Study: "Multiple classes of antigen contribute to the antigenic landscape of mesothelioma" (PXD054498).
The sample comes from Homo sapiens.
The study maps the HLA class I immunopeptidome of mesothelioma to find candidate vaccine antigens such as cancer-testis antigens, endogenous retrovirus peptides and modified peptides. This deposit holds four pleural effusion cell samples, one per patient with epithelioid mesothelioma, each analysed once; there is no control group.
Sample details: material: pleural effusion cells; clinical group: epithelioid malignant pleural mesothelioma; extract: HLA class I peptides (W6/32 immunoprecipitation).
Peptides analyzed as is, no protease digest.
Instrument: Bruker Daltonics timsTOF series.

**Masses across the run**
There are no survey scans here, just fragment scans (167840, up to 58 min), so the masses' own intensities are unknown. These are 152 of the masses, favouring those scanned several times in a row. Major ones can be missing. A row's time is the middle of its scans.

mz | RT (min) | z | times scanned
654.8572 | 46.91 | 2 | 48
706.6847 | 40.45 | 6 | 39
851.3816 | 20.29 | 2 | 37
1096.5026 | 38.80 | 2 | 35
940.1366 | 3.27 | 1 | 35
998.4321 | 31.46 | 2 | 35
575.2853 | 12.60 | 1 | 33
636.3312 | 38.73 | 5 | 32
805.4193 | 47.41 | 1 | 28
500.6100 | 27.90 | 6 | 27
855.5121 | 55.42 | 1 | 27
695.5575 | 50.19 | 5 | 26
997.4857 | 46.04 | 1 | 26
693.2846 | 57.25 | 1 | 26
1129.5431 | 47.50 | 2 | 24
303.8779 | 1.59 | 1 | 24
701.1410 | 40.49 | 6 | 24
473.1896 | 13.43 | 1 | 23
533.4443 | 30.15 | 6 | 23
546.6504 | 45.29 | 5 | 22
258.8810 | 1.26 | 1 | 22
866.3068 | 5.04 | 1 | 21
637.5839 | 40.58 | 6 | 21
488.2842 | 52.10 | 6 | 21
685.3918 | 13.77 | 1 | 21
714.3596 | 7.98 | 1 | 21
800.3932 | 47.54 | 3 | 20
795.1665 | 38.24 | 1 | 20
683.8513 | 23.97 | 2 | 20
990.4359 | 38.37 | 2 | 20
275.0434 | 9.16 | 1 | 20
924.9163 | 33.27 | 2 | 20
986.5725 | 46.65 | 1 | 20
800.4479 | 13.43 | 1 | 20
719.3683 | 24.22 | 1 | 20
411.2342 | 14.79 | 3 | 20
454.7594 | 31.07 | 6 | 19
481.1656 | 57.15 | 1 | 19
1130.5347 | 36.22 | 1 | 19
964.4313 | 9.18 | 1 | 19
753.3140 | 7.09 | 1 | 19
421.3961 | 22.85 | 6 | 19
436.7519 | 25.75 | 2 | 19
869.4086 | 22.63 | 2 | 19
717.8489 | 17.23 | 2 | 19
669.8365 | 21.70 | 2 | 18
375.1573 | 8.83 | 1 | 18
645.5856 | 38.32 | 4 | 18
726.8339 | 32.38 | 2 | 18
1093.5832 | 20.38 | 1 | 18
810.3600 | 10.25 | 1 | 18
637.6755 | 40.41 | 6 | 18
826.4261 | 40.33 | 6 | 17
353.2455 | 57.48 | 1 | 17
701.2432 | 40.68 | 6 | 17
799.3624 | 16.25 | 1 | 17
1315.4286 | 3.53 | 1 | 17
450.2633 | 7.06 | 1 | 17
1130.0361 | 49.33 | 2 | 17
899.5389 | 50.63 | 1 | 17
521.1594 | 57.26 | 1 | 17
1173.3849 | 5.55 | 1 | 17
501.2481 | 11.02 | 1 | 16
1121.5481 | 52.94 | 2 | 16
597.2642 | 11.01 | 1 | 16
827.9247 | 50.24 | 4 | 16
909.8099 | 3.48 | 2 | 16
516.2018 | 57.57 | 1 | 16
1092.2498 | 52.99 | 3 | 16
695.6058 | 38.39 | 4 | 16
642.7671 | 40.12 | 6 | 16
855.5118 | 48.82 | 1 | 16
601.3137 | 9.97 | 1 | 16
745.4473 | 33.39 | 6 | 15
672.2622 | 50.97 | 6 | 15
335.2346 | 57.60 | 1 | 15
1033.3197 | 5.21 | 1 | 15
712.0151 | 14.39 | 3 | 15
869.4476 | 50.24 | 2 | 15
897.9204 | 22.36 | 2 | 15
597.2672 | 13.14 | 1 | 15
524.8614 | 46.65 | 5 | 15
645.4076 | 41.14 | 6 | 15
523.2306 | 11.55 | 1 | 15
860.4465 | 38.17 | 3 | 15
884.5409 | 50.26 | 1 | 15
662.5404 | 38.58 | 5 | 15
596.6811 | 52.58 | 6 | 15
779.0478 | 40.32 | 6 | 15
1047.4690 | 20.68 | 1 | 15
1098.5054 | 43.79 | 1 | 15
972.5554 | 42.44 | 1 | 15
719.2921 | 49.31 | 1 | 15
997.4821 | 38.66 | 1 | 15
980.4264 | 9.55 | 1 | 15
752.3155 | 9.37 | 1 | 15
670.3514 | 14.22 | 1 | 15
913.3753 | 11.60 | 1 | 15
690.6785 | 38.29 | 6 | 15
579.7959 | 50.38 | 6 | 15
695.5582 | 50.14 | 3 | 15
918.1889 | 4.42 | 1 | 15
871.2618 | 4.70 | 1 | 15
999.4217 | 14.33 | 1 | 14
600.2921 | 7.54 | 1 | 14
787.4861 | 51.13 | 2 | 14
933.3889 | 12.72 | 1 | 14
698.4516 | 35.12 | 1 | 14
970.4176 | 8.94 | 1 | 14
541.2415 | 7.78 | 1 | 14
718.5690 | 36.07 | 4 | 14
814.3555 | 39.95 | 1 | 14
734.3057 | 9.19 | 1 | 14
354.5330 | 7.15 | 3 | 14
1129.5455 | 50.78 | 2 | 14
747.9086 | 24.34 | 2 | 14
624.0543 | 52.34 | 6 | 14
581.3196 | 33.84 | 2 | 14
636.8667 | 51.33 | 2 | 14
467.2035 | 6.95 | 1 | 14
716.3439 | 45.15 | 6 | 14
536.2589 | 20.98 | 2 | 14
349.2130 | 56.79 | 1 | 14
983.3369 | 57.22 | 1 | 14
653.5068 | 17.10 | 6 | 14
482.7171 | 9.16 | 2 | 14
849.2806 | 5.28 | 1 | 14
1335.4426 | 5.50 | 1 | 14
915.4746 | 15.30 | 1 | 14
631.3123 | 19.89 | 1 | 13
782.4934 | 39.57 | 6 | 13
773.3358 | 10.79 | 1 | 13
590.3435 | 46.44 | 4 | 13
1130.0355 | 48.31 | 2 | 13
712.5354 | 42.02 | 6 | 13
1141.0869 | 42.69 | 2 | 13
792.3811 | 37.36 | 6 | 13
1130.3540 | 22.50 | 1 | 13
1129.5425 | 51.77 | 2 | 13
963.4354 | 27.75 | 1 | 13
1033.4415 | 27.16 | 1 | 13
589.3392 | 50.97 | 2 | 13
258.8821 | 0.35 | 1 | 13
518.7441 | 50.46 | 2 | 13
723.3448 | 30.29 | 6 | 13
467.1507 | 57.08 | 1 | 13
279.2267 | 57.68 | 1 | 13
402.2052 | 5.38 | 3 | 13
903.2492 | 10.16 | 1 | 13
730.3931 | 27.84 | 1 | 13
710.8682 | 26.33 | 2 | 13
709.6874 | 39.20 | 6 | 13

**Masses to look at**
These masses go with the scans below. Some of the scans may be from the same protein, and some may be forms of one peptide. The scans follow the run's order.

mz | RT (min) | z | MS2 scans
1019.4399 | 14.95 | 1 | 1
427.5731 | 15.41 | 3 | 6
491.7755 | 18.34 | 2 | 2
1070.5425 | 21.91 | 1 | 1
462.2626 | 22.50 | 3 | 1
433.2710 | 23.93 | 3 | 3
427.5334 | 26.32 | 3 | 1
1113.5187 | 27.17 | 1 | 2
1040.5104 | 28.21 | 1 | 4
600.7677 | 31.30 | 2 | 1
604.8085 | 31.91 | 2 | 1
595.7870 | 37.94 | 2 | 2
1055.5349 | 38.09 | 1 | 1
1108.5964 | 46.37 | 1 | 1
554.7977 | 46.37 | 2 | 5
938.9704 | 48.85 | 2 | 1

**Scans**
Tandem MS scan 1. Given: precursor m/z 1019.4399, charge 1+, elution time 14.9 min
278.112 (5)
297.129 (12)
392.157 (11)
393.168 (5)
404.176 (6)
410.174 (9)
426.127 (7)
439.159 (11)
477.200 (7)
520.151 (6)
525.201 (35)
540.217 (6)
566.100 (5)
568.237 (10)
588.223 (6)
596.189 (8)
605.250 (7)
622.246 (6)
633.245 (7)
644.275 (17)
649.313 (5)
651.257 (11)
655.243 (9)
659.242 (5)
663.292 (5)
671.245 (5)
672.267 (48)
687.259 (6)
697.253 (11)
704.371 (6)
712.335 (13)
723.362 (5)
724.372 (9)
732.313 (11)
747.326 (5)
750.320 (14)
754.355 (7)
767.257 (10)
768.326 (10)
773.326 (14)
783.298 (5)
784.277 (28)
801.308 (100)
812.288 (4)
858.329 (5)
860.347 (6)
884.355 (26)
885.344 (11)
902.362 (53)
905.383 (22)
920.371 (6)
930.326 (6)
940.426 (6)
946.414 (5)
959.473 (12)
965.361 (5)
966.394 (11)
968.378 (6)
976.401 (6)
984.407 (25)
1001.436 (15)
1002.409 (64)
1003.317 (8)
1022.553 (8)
Call: NHSADFETV - secure, 99%
What each peak is: 392.157 -> b4-H2O; 410.174 -> b4; 525.201 -> b5; 644.275 -> a6; 655.243 -> b6-NH3; 663.292 -> y6-H2O; 672.267 -> b6; 750.320 -> y7-H2O; 768.326 -> y7; 783.298 -> b7-H2O; 784.277 -> b7-NH3; 801.308 -> b7; 884.355 -> b8-H2O; 885.344 -> b8-H2O isotope; 902.362 -> b8; 905.383 -> y8; 1001.436 -> p-H2O; 1002.409 -> p-NH3

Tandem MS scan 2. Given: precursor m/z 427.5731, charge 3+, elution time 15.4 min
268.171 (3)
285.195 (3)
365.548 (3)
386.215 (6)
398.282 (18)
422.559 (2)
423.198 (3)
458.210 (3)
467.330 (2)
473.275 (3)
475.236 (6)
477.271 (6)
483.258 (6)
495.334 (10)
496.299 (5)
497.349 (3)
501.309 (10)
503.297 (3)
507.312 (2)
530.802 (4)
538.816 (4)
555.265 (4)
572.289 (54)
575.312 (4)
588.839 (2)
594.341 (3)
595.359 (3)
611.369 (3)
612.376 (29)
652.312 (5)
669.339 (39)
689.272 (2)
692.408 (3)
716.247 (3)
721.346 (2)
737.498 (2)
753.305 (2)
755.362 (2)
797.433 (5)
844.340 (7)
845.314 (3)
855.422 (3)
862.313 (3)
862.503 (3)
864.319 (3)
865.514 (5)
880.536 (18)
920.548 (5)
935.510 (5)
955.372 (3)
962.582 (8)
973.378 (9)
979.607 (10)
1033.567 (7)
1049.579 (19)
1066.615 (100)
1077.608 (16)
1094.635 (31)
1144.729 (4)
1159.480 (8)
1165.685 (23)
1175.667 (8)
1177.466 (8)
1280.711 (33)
Call: DVIRKPPRNW - secure, 99%
What each peak is: 398.282 -> int(IRK); 458.210 -> y3-NH3; 475.236 -> y3; 477.271 -> y7^2; 495.334 -> int(IRKP); 497.349 -> int(VIRK); 538.816 -> b9^2; 555.265 -> y4-NH3; 572.289 -> y4; 612.376 -> b5; 652.312 -> y5-NH3; 669.339 -> y5; 692.408 -> b6-NH3; 797.433 -> y6; 962.582 -> b8; 1066.615 -> y8; 1165.685 -> y9; 1280.711 -> p

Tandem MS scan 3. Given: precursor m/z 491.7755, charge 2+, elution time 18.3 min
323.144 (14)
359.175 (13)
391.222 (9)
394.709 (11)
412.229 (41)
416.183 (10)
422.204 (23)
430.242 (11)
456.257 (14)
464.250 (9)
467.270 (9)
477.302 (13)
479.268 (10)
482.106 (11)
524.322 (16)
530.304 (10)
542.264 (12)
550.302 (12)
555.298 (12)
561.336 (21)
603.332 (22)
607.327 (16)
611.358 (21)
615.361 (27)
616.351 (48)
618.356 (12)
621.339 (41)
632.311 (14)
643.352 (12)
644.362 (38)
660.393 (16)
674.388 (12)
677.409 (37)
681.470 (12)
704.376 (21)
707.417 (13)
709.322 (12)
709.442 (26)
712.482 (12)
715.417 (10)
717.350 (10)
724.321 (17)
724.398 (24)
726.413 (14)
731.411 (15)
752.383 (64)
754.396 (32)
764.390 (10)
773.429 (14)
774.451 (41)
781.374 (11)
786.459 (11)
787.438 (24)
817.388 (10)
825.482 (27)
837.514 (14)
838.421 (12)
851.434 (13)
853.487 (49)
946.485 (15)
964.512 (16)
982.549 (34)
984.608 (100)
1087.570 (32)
Call: AHNVKAMVL - secure, 99%
What each peak is: 323.144 -> b3; 422.204 -> b4; 430.242 -> int(VKAM); 456.257 -> y8^2; 479.268 -> int(HNVK); 550.302 -> b5; 561.336 -> y5; 603.332 -> b6-H2O; 621.339 -> b6; 643.352 -> y6-NH3; 660.393 -> y6; 752.383 -> b7; 774.451 -> y7; 851.434 -> b8; 982.549 -> p

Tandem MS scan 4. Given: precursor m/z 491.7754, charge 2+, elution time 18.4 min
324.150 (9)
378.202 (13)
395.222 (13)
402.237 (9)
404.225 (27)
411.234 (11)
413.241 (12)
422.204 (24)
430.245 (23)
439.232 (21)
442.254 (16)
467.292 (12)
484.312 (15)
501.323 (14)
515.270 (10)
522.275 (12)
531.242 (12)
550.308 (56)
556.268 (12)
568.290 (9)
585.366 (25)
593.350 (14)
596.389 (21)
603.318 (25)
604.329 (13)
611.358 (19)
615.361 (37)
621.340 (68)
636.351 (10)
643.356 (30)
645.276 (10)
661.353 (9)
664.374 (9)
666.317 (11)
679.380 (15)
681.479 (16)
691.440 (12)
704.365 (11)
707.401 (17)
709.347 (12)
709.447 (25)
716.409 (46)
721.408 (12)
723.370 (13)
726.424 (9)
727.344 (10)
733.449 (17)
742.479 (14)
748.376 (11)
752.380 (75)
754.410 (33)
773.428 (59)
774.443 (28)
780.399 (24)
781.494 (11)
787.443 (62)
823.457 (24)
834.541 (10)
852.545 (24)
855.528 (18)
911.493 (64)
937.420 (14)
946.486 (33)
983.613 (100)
Same precursor as scan 3 and at about the same time. Recurring here: that scan's b4, b5, b6, b7 and y7.
Call: AHNVKAMVL - secure, 99%
What each peak is: 413.241 -> int(NVKA); 422.204 -> b4; 430.245 -> int(VKAM); 550.308 -> b5; 593.350 -> a6; 603.318 -> b6-H2O; 604.329 -> b6-NH3; 621.340 -> b6; 643.356 -> y6-NH3; 752.380 -> b7; 774.443 -> y7; 911.493 -> y8

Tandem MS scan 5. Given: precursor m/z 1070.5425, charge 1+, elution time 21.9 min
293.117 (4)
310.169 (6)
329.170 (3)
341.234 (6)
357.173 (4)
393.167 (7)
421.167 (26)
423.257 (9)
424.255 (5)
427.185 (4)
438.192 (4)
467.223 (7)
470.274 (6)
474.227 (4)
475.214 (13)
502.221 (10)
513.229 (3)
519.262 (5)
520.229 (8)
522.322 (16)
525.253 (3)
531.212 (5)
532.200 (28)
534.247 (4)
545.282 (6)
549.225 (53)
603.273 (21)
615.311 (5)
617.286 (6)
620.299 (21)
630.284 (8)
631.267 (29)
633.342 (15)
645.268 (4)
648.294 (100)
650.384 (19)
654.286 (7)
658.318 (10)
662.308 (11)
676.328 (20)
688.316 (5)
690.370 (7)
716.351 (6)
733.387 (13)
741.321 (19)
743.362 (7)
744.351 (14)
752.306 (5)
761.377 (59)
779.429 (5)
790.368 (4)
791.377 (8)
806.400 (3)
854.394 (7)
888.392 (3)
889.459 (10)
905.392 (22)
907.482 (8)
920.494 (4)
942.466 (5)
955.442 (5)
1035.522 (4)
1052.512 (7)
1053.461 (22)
Call: GAYEQVIKY - secure, 99%
What each peak is: 310.169 -> y2; 357.173 -> int(EQV); 393.167 -> a4; 421.167 -> b4; 423.257 -> y3; 424.255 -> y3 isotope; 520.229 -> int(YEQV); 522.322 -> y4; 531.212 -> b5-H2O; 532.200 -> b5-NH3; 549.225 -> b5; 620.299 -> a6; 630.284 -> b6-H2O; 631.267 -> b6-NH3; 648.294 -> b6; 650.384 -> y5; 733.387 -> a7; 743.362 -> b7-H2O; 744.351 -> b7-NH3; 761.377 -> b7; 779.429 -> y6; 889.459 -> b8; 1052.512 -> p-H2O
Looks chimeric with: DTISKMNDF [z=1] - 545.282 -> b5; 654.286 -> y5; 676.328 -> b6; 741.321 -> y6; 790.368 -> b7; 854.394 -> y7; 905.392 -> b8; 955.442 -> y8

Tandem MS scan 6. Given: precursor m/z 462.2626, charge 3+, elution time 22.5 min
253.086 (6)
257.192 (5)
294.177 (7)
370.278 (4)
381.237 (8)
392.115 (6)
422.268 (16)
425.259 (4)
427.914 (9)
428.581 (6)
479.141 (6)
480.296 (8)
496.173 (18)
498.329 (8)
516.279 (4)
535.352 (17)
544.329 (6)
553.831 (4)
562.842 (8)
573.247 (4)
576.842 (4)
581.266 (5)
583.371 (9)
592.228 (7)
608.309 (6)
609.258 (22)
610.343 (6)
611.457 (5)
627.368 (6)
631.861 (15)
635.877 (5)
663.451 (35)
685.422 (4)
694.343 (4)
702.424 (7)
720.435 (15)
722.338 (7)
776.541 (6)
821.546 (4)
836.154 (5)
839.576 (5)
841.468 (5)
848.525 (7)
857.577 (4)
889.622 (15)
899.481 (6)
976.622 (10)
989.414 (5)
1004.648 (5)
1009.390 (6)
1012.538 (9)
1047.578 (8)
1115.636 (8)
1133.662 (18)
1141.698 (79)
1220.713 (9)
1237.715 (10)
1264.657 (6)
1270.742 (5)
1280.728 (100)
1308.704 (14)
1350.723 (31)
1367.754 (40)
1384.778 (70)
Call: NEHDLLKLKKF - secure, 99%
What each peak is: 294.177 -> y2; 370.278 -> int(KLK); 381.237 -> y9^3; 422.268 -> y3; 479.141 -> b4-NH3; 496.173 -> b4; 535.352 -> y4; 562.842 -> y9-NH3^2; 581.266 -> a5; 592.228 -> b5-NH3; 609.258 -> b5; 610.343 -> b10^2; 627.368 -> y10-NH3^2; 635.877 -> y10^2; 663.451 -> y5; 694.343 -> a6; 722.338 -> b6; 776.541 -> y6; 889.622 -> y7; 1004.648 -> y8; 1141.698 -> y9; 1270.742 -> y10; 1384.778 -> p

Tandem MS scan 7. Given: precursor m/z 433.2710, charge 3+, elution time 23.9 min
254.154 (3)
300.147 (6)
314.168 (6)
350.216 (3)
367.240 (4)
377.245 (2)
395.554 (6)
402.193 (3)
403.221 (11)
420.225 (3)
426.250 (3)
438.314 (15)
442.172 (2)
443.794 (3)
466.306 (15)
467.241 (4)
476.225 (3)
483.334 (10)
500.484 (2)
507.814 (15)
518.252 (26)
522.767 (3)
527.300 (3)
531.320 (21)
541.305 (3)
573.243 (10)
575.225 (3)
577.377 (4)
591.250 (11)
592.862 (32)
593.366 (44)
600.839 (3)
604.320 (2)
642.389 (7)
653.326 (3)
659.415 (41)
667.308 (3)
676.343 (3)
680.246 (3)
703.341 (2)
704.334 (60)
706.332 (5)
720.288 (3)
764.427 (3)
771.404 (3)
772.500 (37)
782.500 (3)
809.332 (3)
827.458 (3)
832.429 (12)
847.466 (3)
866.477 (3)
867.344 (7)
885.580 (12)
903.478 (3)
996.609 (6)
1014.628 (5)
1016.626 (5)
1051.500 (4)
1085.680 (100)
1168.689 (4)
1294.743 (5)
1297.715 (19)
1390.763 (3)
Call: IVAEIIKKVER - probable, 90%
What each peak is: 314.168 -> int(AEI); 403.221 -> y3; 507.814 -> y8^2; 531.320 -> y4; 592.862 -> y10^2; 593.366 -> y10^2 isotope; 642.389 -> y5-NH3; 659.415 -> y5; 772.500 -> y6; 885.580 -> y7; 996.609 -> y8-H2O; 1014.628 -> y8; 1085.680 -> y9

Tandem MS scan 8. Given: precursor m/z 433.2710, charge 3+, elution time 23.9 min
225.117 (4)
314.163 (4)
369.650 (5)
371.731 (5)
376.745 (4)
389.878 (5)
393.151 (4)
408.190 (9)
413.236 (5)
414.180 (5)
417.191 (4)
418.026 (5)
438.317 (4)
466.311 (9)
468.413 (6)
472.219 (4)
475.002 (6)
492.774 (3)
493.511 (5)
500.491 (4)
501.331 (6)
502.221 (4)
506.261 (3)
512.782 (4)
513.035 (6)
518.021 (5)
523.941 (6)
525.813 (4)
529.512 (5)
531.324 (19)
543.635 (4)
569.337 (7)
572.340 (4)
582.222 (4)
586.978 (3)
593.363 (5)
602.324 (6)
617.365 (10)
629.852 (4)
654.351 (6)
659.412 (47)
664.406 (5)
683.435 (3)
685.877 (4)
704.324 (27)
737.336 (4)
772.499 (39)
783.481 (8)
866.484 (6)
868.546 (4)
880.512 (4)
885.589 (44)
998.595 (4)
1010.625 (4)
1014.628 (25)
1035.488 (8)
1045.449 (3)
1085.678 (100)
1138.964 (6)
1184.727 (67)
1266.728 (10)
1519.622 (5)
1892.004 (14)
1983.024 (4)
Same precursor as scan 7 and at about the same time. Recurring here: scan 7's y4, y5, y6, y7, y8 and y9.
Call: IVAEIIKKVER - probable, 90%
What each peak is: 413.236 -> b4; 531.324 -> y4; 659.412 -> y5; 772.499 -> y6; 868.546 -> y7-NH3; 885.589 -> y7; 1014.628 -> y8; 1085.678 -> y9; 1184.727 -> y10

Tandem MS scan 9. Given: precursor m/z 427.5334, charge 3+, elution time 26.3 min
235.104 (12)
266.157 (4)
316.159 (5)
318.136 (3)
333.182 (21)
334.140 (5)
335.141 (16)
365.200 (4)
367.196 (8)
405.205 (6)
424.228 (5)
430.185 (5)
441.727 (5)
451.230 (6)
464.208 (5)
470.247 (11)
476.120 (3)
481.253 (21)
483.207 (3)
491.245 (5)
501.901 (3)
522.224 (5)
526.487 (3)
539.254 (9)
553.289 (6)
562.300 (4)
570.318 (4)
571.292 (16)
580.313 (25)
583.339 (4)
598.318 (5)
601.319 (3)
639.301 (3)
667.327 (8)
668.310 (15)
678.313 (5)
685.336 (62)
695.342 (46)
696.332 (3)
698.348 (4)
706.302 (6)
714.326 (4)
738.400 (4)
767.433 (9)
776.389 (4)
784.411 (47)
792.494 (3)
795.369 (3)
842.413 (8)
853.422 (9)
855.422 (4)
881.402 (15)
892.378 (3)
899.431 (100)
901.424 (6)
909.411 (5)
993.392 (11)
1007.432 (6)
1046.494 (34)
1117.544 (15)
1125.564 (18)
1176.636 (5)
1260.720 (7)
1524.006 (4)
Call: YAFDVNTHKW - secure, 99%
What each peak is: 235.104 -> b2; 266.157 -> int(HK); 316.159 -> y2-NH3; 333.182 -> y2; 334.140 -> int(AFD); 430.185 -> int(DVNT); 470.247 -> y3; 481.253 -> int(NTHK); 553.289 -> y4-H2O; 571.292 -> y4; 667.327 -> y5-H2O; 668.310 -> y5-NH3; 685.336 -> y5; 784.411 -> y6; 881.402 -> y7-H2O; 899.431 -> y7; 1046.494 -> y8; 1117.544 -> y9

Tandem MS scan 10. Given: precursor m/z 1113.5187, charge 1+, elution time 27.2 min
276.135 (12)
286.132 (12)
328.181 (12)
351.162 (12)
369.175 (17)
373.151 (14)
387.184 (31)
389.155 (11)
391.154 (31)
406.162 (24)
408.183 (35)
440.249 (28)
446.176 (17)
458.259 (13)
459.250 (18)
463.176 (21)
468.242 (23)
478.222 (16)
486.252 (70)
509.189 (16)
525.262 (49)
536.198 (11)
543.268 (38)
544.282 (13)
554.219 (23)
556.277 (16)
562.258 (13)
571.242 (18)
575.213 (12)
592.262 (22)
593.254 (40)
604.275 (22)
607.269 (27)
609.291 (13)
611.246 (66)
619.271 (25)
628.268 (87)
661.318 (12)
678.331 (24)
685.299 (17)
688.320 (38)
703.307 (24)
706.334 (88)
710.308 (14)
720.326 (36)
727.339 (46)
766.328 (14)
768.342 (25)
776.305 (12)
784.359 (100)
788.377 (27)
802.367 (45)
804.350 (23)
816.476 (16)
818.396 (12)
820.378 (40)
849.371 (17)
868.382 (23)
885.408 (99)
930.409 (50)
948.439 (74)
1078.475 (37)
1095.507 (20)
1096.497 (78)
Call: EVTGVGYNQF - secure, 99%
What each peak is: 276.135 -> y2-H2O; 387.184 -> b4; 408.183 -> y3; 458.259 -> a5; 468.242 -> b5-H2O; 486.252 -> b5; 525.262 -> b6-H2O; 543.268 -> b6; 571.242 -> y4; 611.246 -> y5-NH3; 628.268 -> y5; 678.331 -> a7; 688.320 -> b7-H2O; 706.334 -> b7; 710.308 -> y6-NH3; 727.339 -> y6; 784.359 -> y7; 802.367 -> b8-H2O; 820.378 -> b8; 868.382 -> y8-NH3; 885.408 -> y8; 930.409 -> b9-H2O; 948.439 -> b9; 1095.507 -> p-H2O; 1096.497 -> p-NH3

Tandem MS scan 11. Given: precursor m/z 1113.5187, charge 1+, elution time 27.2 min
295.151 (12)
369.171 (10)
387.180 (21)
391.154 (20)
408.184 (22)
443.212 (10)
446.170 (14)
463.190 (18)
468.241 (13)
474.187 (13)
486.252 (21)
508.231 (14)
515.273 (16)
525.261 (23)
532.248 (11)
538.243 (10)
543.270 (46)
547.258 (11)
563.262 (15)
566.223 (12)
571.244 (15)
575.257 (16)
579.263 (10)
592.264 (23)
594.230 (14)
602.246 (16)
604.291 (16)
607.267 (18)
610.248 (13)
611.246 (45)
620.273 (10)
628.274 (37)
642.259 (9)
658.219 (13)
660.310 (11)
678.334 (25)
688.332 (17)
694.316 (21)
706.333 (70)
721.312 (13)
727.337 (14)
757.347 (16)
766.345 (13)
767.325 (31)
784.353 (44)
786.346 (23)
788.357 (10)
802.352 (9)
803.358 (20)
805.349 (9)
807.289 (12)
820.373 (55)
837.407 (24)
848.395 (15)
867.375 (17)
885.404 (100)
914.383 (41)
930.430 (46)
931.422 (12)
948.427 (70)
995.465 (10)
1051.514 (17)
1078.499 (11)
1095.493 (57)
Same precursor as scan 10 and at about the same time. Shared peaks include that scan's b8, b9, y3, y4, y5, y6, y7 and y8.
Call: EVTGVGYNQF - secure, 99%
What each peak is: 387.180 -> b4; 408.184 -> y3; 463.190 -> int(GYNQ); 468.241 -> b5-H2O; 486.252 -> b5; 515.273 -> a6; 525.261 -> b6-H2O; 543.270 -> b6; 571.244 -> y4; 611.246 -> y5-NH3; 628.274 -> y5; 678.334 -> a7; 688.332 -> b7-H2O; 706.333 -> b7; 727.337 -> y6; 767.325 -> y7-NH3; 784.353 -> y7; 802.352 -> b8-H2O; 803.358 -> b8-NH3; 820.373 -> b8; 867.375 -> y8-H2O; 885.404 -> y8; 930.430 -> b9-H2O; 931.422 -> b9-NH3; 948.427 -> b9; 1095.493 -> p-H2O

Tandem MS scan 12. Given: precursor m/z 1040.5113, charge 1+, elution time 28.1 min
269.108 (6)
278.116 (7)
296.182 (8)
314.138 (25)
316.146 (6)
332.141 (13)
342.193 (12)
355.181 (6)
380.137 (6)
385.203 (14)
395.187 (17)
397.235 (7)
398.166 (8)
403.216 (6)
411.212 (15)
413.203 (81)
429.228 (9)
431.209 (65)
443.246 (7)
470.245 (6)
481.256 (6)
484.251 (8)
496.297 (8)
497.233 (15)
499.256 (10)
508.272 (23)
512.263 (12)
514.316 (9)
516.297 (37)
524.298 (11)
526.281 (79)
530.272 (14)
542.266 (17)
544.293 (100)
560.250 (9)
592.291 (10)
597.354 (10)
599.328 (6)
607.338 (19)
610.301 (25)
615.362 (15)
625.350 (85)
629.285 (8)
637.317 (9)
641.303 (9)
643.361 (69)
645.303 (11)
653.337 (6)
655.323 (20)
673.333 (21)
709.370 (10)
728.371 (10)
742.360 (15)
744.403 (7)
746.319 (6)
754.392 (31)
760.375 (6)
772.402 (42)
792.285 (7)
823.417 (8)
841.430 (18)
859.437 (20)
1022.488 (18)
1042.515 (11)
Call: ETTVLVESY - secure, 99%
What each peak is: 269.108 -> y2; 316.146 -> int(VES); 332.141 -> b3; 380.137 -> y3-H2O; 403.216 -> a4; 413.203 -> b4-H2O; 429.228 -> int(LVES); 431.209 -> b4; 516.297 -> a5; 526.281 -> b5-H2O; 544.293 -> b5; 592.291 -> y5-H2O; 610.301 -> y5; 615.362 -> a6; 625.350 -> b6-H2O; 643.361 -> b6; 709.370 -> y6; 744.403 -> a7; 754.392 -> b7-H2O; 772.402 -> b7; 841.430 -> b8-H2O; 859.437 -> b8; 1022.488 -> p-H2O

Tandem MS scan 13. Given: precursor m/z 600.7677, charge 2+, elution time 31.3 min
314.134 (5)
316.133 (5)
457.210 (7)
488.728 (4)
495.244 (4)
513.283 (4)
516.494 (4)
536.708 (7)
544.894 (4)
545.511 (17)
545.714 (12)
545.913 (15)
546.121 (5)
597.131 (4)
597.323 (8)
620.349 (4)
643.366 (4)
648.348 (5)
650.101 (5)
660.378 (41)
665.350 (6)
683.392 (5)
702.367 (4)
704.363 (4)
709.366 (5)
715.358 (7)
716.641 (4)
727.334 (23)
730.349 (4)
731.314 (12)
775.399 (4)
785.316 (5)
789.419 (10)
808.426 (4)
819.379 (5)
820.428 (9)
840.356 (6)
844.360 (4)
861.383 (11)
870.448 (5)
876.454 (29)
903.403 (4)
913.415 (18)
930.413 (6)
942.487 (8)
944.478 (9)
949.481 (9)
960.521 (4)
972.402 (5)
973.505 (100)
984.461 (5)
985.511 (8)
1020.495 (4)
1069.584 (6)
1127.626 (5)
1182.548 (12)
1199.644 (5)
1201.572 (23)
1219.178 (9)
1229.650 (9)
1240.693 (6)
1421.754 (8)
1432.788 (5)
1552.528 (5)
Call: DTAWKQMSSF - probable, 90%
What each peak is: 457.210 -> y7^2; 727.334 -> y6; 730.349 -> b6; 844.360 -> b7-NH3; 861.383 -> b7; 913.415 -> y7; 930.413 -> b8-H2O; 984.461 -> y8

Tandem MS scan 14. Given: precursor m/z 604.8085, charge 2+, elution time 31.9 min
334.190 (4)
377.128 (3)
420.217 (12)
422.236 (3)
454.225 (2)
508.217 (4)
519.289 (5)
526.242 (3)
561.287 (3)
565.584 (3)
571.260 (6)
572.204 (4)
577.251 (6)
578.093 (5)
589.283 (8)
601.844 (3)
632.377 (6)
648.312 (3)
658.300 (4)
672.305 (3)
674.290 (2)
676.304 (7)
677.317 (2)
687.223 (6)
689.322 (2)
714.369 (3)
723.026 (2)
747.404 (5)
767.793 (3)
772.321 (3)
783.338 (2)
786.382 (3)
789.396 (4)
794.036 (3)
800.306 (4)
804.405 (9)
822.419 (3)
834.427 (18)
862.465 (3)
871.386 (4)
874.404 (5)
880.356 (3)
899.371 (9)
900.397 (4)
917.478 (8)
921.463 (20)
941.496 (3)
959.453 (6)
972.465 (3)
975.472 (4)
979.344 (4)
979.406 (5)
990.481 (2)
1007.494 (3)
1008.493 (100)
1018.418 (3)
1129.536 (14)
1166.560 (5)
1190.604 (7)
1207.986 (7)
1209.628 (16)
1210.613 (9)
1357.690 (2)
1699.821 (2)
Call: SISSSDLVSKW - secure, 99%
What each peak is: 377.128 -> int(SSSD); 420.217 -> y3; 519.289 -> y4; 561.287 -> y10^2; 577.251 -> b6; 632.377 -> y5; 672.305 -> b7-H2O; 747.404 -> y6; 789.396 -> b8; 834.427 -> y7; 921.463 -> y8; 990.481 -> y9-H2O; 1008.493 -> y9

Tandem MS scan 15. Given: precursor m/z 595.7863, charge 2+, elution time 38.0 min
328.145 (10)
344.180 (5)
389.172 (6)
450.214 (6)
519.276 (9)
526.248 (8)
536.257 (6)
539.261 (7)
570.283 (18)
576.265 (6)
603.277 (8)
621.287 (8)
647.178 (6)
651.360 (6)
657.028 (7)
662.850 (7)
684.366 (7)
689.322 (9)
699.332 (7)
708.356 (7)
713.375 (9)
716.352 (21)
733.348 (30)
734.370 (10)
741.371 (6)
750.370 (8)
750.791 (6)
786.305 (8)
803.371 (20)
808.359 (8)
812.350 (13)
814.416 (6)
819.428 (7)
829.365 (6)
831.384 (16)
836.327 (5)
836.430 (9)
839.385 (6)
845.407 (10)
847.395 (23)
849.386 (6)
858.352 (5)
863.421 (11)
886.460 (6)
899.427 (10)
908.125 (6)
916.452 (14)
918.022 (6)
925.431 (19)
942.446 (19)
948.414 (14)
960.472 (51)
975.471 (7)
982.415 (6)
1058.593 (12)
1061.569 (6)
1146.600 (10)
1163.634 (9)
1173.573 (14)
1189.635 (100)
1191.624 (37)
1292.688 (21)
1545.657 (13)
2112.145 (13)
Call: unknown

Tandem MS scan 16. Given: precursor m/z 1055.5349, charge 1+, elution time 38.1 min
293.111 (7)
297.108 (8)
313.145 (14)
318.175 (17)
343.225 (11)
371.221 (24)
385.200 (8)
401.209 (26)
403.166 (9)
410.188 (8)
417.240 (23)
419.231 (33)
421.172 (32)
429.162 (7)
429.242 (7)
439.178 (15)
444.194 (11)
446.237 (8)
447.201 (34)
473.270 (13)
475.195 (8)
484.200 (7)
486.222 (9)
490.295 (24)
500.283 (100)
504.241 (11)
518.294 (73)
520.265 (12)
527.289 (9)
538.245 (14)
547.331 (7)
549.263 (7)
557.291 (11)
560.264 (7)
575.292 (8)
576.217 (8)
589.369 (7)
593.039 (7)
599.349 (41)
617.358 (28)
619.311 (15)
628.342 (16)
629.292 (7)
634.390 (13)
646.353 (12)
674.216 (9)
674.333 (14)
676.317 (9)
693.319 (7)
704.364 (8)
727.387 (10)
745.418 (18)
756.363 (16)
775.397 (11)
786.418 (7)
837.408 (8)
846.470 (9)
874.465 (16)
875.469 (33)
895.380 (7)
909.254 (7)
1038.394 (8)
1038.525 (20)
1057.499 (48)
Call: VTVAFVQEY - secure, 99%
What each peak is: 293.111 -> y2-H2O; 318.175 -> int(VAF); 343.225 -> a4; 371.221 -> b4; 417.240 -> int(VAFV); 419.231 -> int(TVAF); 421.172 -> y3-H2O; 439.178 -> y3; 446.237 -> int(AFVQ); 490.295 -> a5; 500.283 -> b5-H2O; 504.241 -> int(FVQE); 518.294 -> b5; 538.245 -> y4; 589.369 -> a6; 599.349 -> b6-H2O; 617.358 -> b6; 745.418 -> b7; 756.363 -> y6; 837.408 -> y7-H2O; 846.470 -> a8; 874.465 -> b8; 1038.525 -> p-NH3

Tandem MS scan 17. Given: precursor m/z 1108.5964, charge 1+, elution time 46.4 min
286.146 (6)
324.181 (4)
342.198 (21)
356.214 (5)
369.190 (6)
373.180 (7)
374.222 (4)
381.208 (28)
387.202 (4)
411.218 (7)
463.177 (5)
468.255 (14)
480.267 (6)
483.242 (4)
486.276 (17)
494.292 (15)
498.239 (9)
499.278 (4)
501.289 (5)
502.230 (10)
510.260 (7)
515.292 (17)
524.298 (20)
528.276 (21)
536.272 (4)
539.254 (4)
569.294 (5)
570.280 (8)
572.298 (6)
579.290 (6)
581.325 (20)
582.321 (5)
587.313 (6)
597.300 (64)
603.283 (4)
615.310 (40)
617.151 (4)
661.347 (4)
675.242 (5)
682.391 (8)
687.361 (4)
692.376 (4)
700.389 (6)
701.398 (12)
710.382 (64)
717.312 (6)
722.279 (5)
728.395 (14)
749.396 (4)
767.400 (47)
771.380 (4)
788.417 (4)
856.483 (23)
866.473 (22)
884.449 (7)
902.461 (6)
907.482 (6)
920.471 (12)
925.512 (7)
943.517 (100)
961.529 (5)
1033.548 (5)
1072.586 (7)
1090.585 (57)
Call: EIVWSIKSF - secure, 99%
What each peak is: 342.198 -> b3; 369.190 -> int(WSI-H2O); 373.180 -> int(VWS); 381.208 -> y3; 387.202 -> int(WSI); 494.292 -> y4; 510.260 -> b4-H2O; 515.292 -> int(WSIK); 528.276 -> b4; 581.325 -> y5; 582.321 -> y5 isotope; 587.313 -> a5; 597.300 -> b5-H2O; 615.310 -> b5; 700.389 -> a6; 710.382 -> b6-H2O; 728.395 -> b6; 749.396 -> y6-H2O; 767.400 -> y6; 856.483 -> b7; 866.473 -> y7; 925.512 -> b8-H2O; 943.517 -> b8; 961.529 -> y8-H2O; 1090.585 -> p-H2O

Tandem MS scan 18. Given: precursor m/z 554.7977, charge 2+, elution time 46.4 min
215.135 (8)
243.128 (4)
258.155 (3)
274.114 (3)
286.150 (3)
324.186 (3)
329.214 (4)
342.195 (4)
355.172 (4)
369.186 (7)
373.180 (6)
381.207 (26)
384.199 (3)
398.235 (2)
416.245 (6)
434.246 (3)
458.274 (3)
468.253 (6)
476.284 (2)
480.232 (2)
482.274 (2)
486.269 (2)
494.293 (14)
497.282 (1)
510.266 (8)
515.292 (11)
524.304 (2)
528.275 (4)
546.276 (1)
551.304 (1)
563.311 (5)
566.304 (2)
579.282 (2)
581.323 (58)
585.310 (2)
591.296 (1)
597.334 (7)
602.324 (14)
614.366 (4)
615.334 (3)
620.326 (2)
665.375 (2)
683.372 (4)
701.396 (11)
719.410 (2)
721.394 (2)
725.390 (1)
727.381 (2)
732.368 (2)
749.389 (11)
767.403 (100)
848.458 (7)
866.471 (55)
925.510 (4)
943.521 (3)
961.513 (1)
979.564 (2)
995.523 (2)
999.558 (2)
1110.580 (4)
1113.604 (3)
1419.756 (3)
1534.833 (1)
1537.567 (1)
The same neutral mass as scan 17, in a different charge state and at about the same time. Shared peaks include that scan's b3, b4, b8, y3, y4, y5, y6 and y7.
Call: EIVWSIKSF - secure, 99%
What each peak is: 215.135 -> a2; 243.128 -> b2; 258.155 -> int(VW-CO); 274.114 -> int(WS); 286.150 -> int(VW); 324.186 -> b3-H2O; 329.214 -> int(SIK); 342.195 -> b3; 355.172 -> int(VWS-H2O); 373.180 -> int(VWS); 381.207 -> y3; 384.199 -> y6^2; 416.245 -> int(SIKS); 476.284 -> y4-H2O; 486.269 -> int(IVWS); 494.293 -> y4; 510.266 -> b4-H2O; 515.292 -> int(WSIK); 528.275 -> b4; 546.276 -> p-NH3^2; 563.311 -> y5-H2O; 581.323 -> y5; 749.389 -> y6-H2O; 767.403 -> y6; 848.458 -> y7-H2O; 866.471 -> y7; 925.510 -> b8-H2O; 943.521 -> b8; 961.513 -> y8-H2O; 979.564 -> y8

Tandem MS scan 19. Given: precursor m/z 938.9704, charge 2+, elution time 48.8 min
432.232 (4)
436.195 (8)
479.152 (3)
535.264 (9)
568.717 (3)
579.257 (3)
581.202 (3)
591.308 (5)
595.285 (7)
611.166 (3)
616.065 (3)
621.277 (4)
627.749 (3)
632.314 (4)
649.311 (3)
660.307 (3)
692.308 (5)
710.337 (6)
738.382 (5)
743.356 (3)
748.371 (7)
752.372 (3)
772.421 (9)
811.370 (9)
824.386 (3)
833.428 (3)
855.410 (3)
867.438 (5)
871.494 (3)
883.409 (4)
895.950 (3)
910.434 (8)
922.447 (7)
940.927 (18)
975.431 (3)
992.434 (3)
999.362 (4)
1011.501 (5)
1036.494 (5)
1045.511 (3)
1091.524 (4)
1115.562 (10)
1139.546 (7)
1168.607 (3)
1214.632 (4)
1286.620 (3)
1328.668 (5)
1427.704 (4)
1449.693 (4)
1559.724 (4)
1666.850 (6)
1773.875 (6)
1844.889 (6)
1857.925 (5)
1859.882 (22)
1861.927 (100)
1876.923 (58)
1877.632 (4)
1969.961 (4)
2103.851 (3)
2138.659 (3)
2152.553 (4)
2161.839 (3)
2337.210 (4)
Call: unidentified

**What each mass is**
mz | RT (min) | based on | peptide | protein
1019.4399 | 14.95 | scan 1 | NHSADFETV | ACTR2
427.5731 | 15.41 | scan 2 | DVIRKPPRNW | ATP2C1
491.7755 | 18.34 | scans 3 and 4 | AHNVKAMVL | NUB1
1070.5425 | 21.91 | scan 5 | GAYEQVIKY | ATP2C1
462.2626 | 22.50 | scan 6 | NEHDLLKLKKF | VPS4B
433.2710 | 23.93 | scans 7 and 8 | IVAEIIKKVER | ATP2C1
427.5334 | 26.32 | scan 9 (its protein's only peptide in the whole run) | YAFDVNTHKW | KLHDC3 (rests on one peptide)
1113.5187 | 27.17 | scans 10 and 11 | EVTGVGYNQF | ATP2C1
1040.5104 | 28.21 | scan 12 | ETTVLVESY | ACTR2
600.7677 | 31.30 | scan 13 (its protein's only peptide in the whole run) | DTAWKQMSSF | AGL (rests on one peptide)
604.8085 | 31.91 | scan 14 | SISSSDLVSKW | VPS4B
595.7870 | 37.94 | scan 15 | no label | -
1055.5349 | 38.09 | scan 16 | VTVAFVQEY | ATP2C1
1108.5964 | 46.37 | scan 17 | EIVWSIKSF | AP1M1
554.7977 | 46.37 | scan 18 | EIVWSIKSF | AP1M1
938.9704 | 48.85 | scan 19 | no label | -

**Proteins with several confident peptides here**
- Scans 1 and 12: 2 peptides of Actin-related protein 2 (ACTR2, P61160). These scans cover residues 205-213 and 236-244 of its 394 residues.
- Scans 2, 5, 7, 8, 10, 11 and 16: 5 peptides of Calcium-transporting ATPase type 2C member 1 (ATP2C1, P98194). These scans cover residues 114-122, 374-383, 481-489, 757-766 and 890-900 of its 919 residues.
- Scans 6 and 14: 2 peptides of Vacuolar protein sorting-associated protein 4B (VPS4B, O75351). These scans cover residues 198-208 and 426-436 of its 444 residues.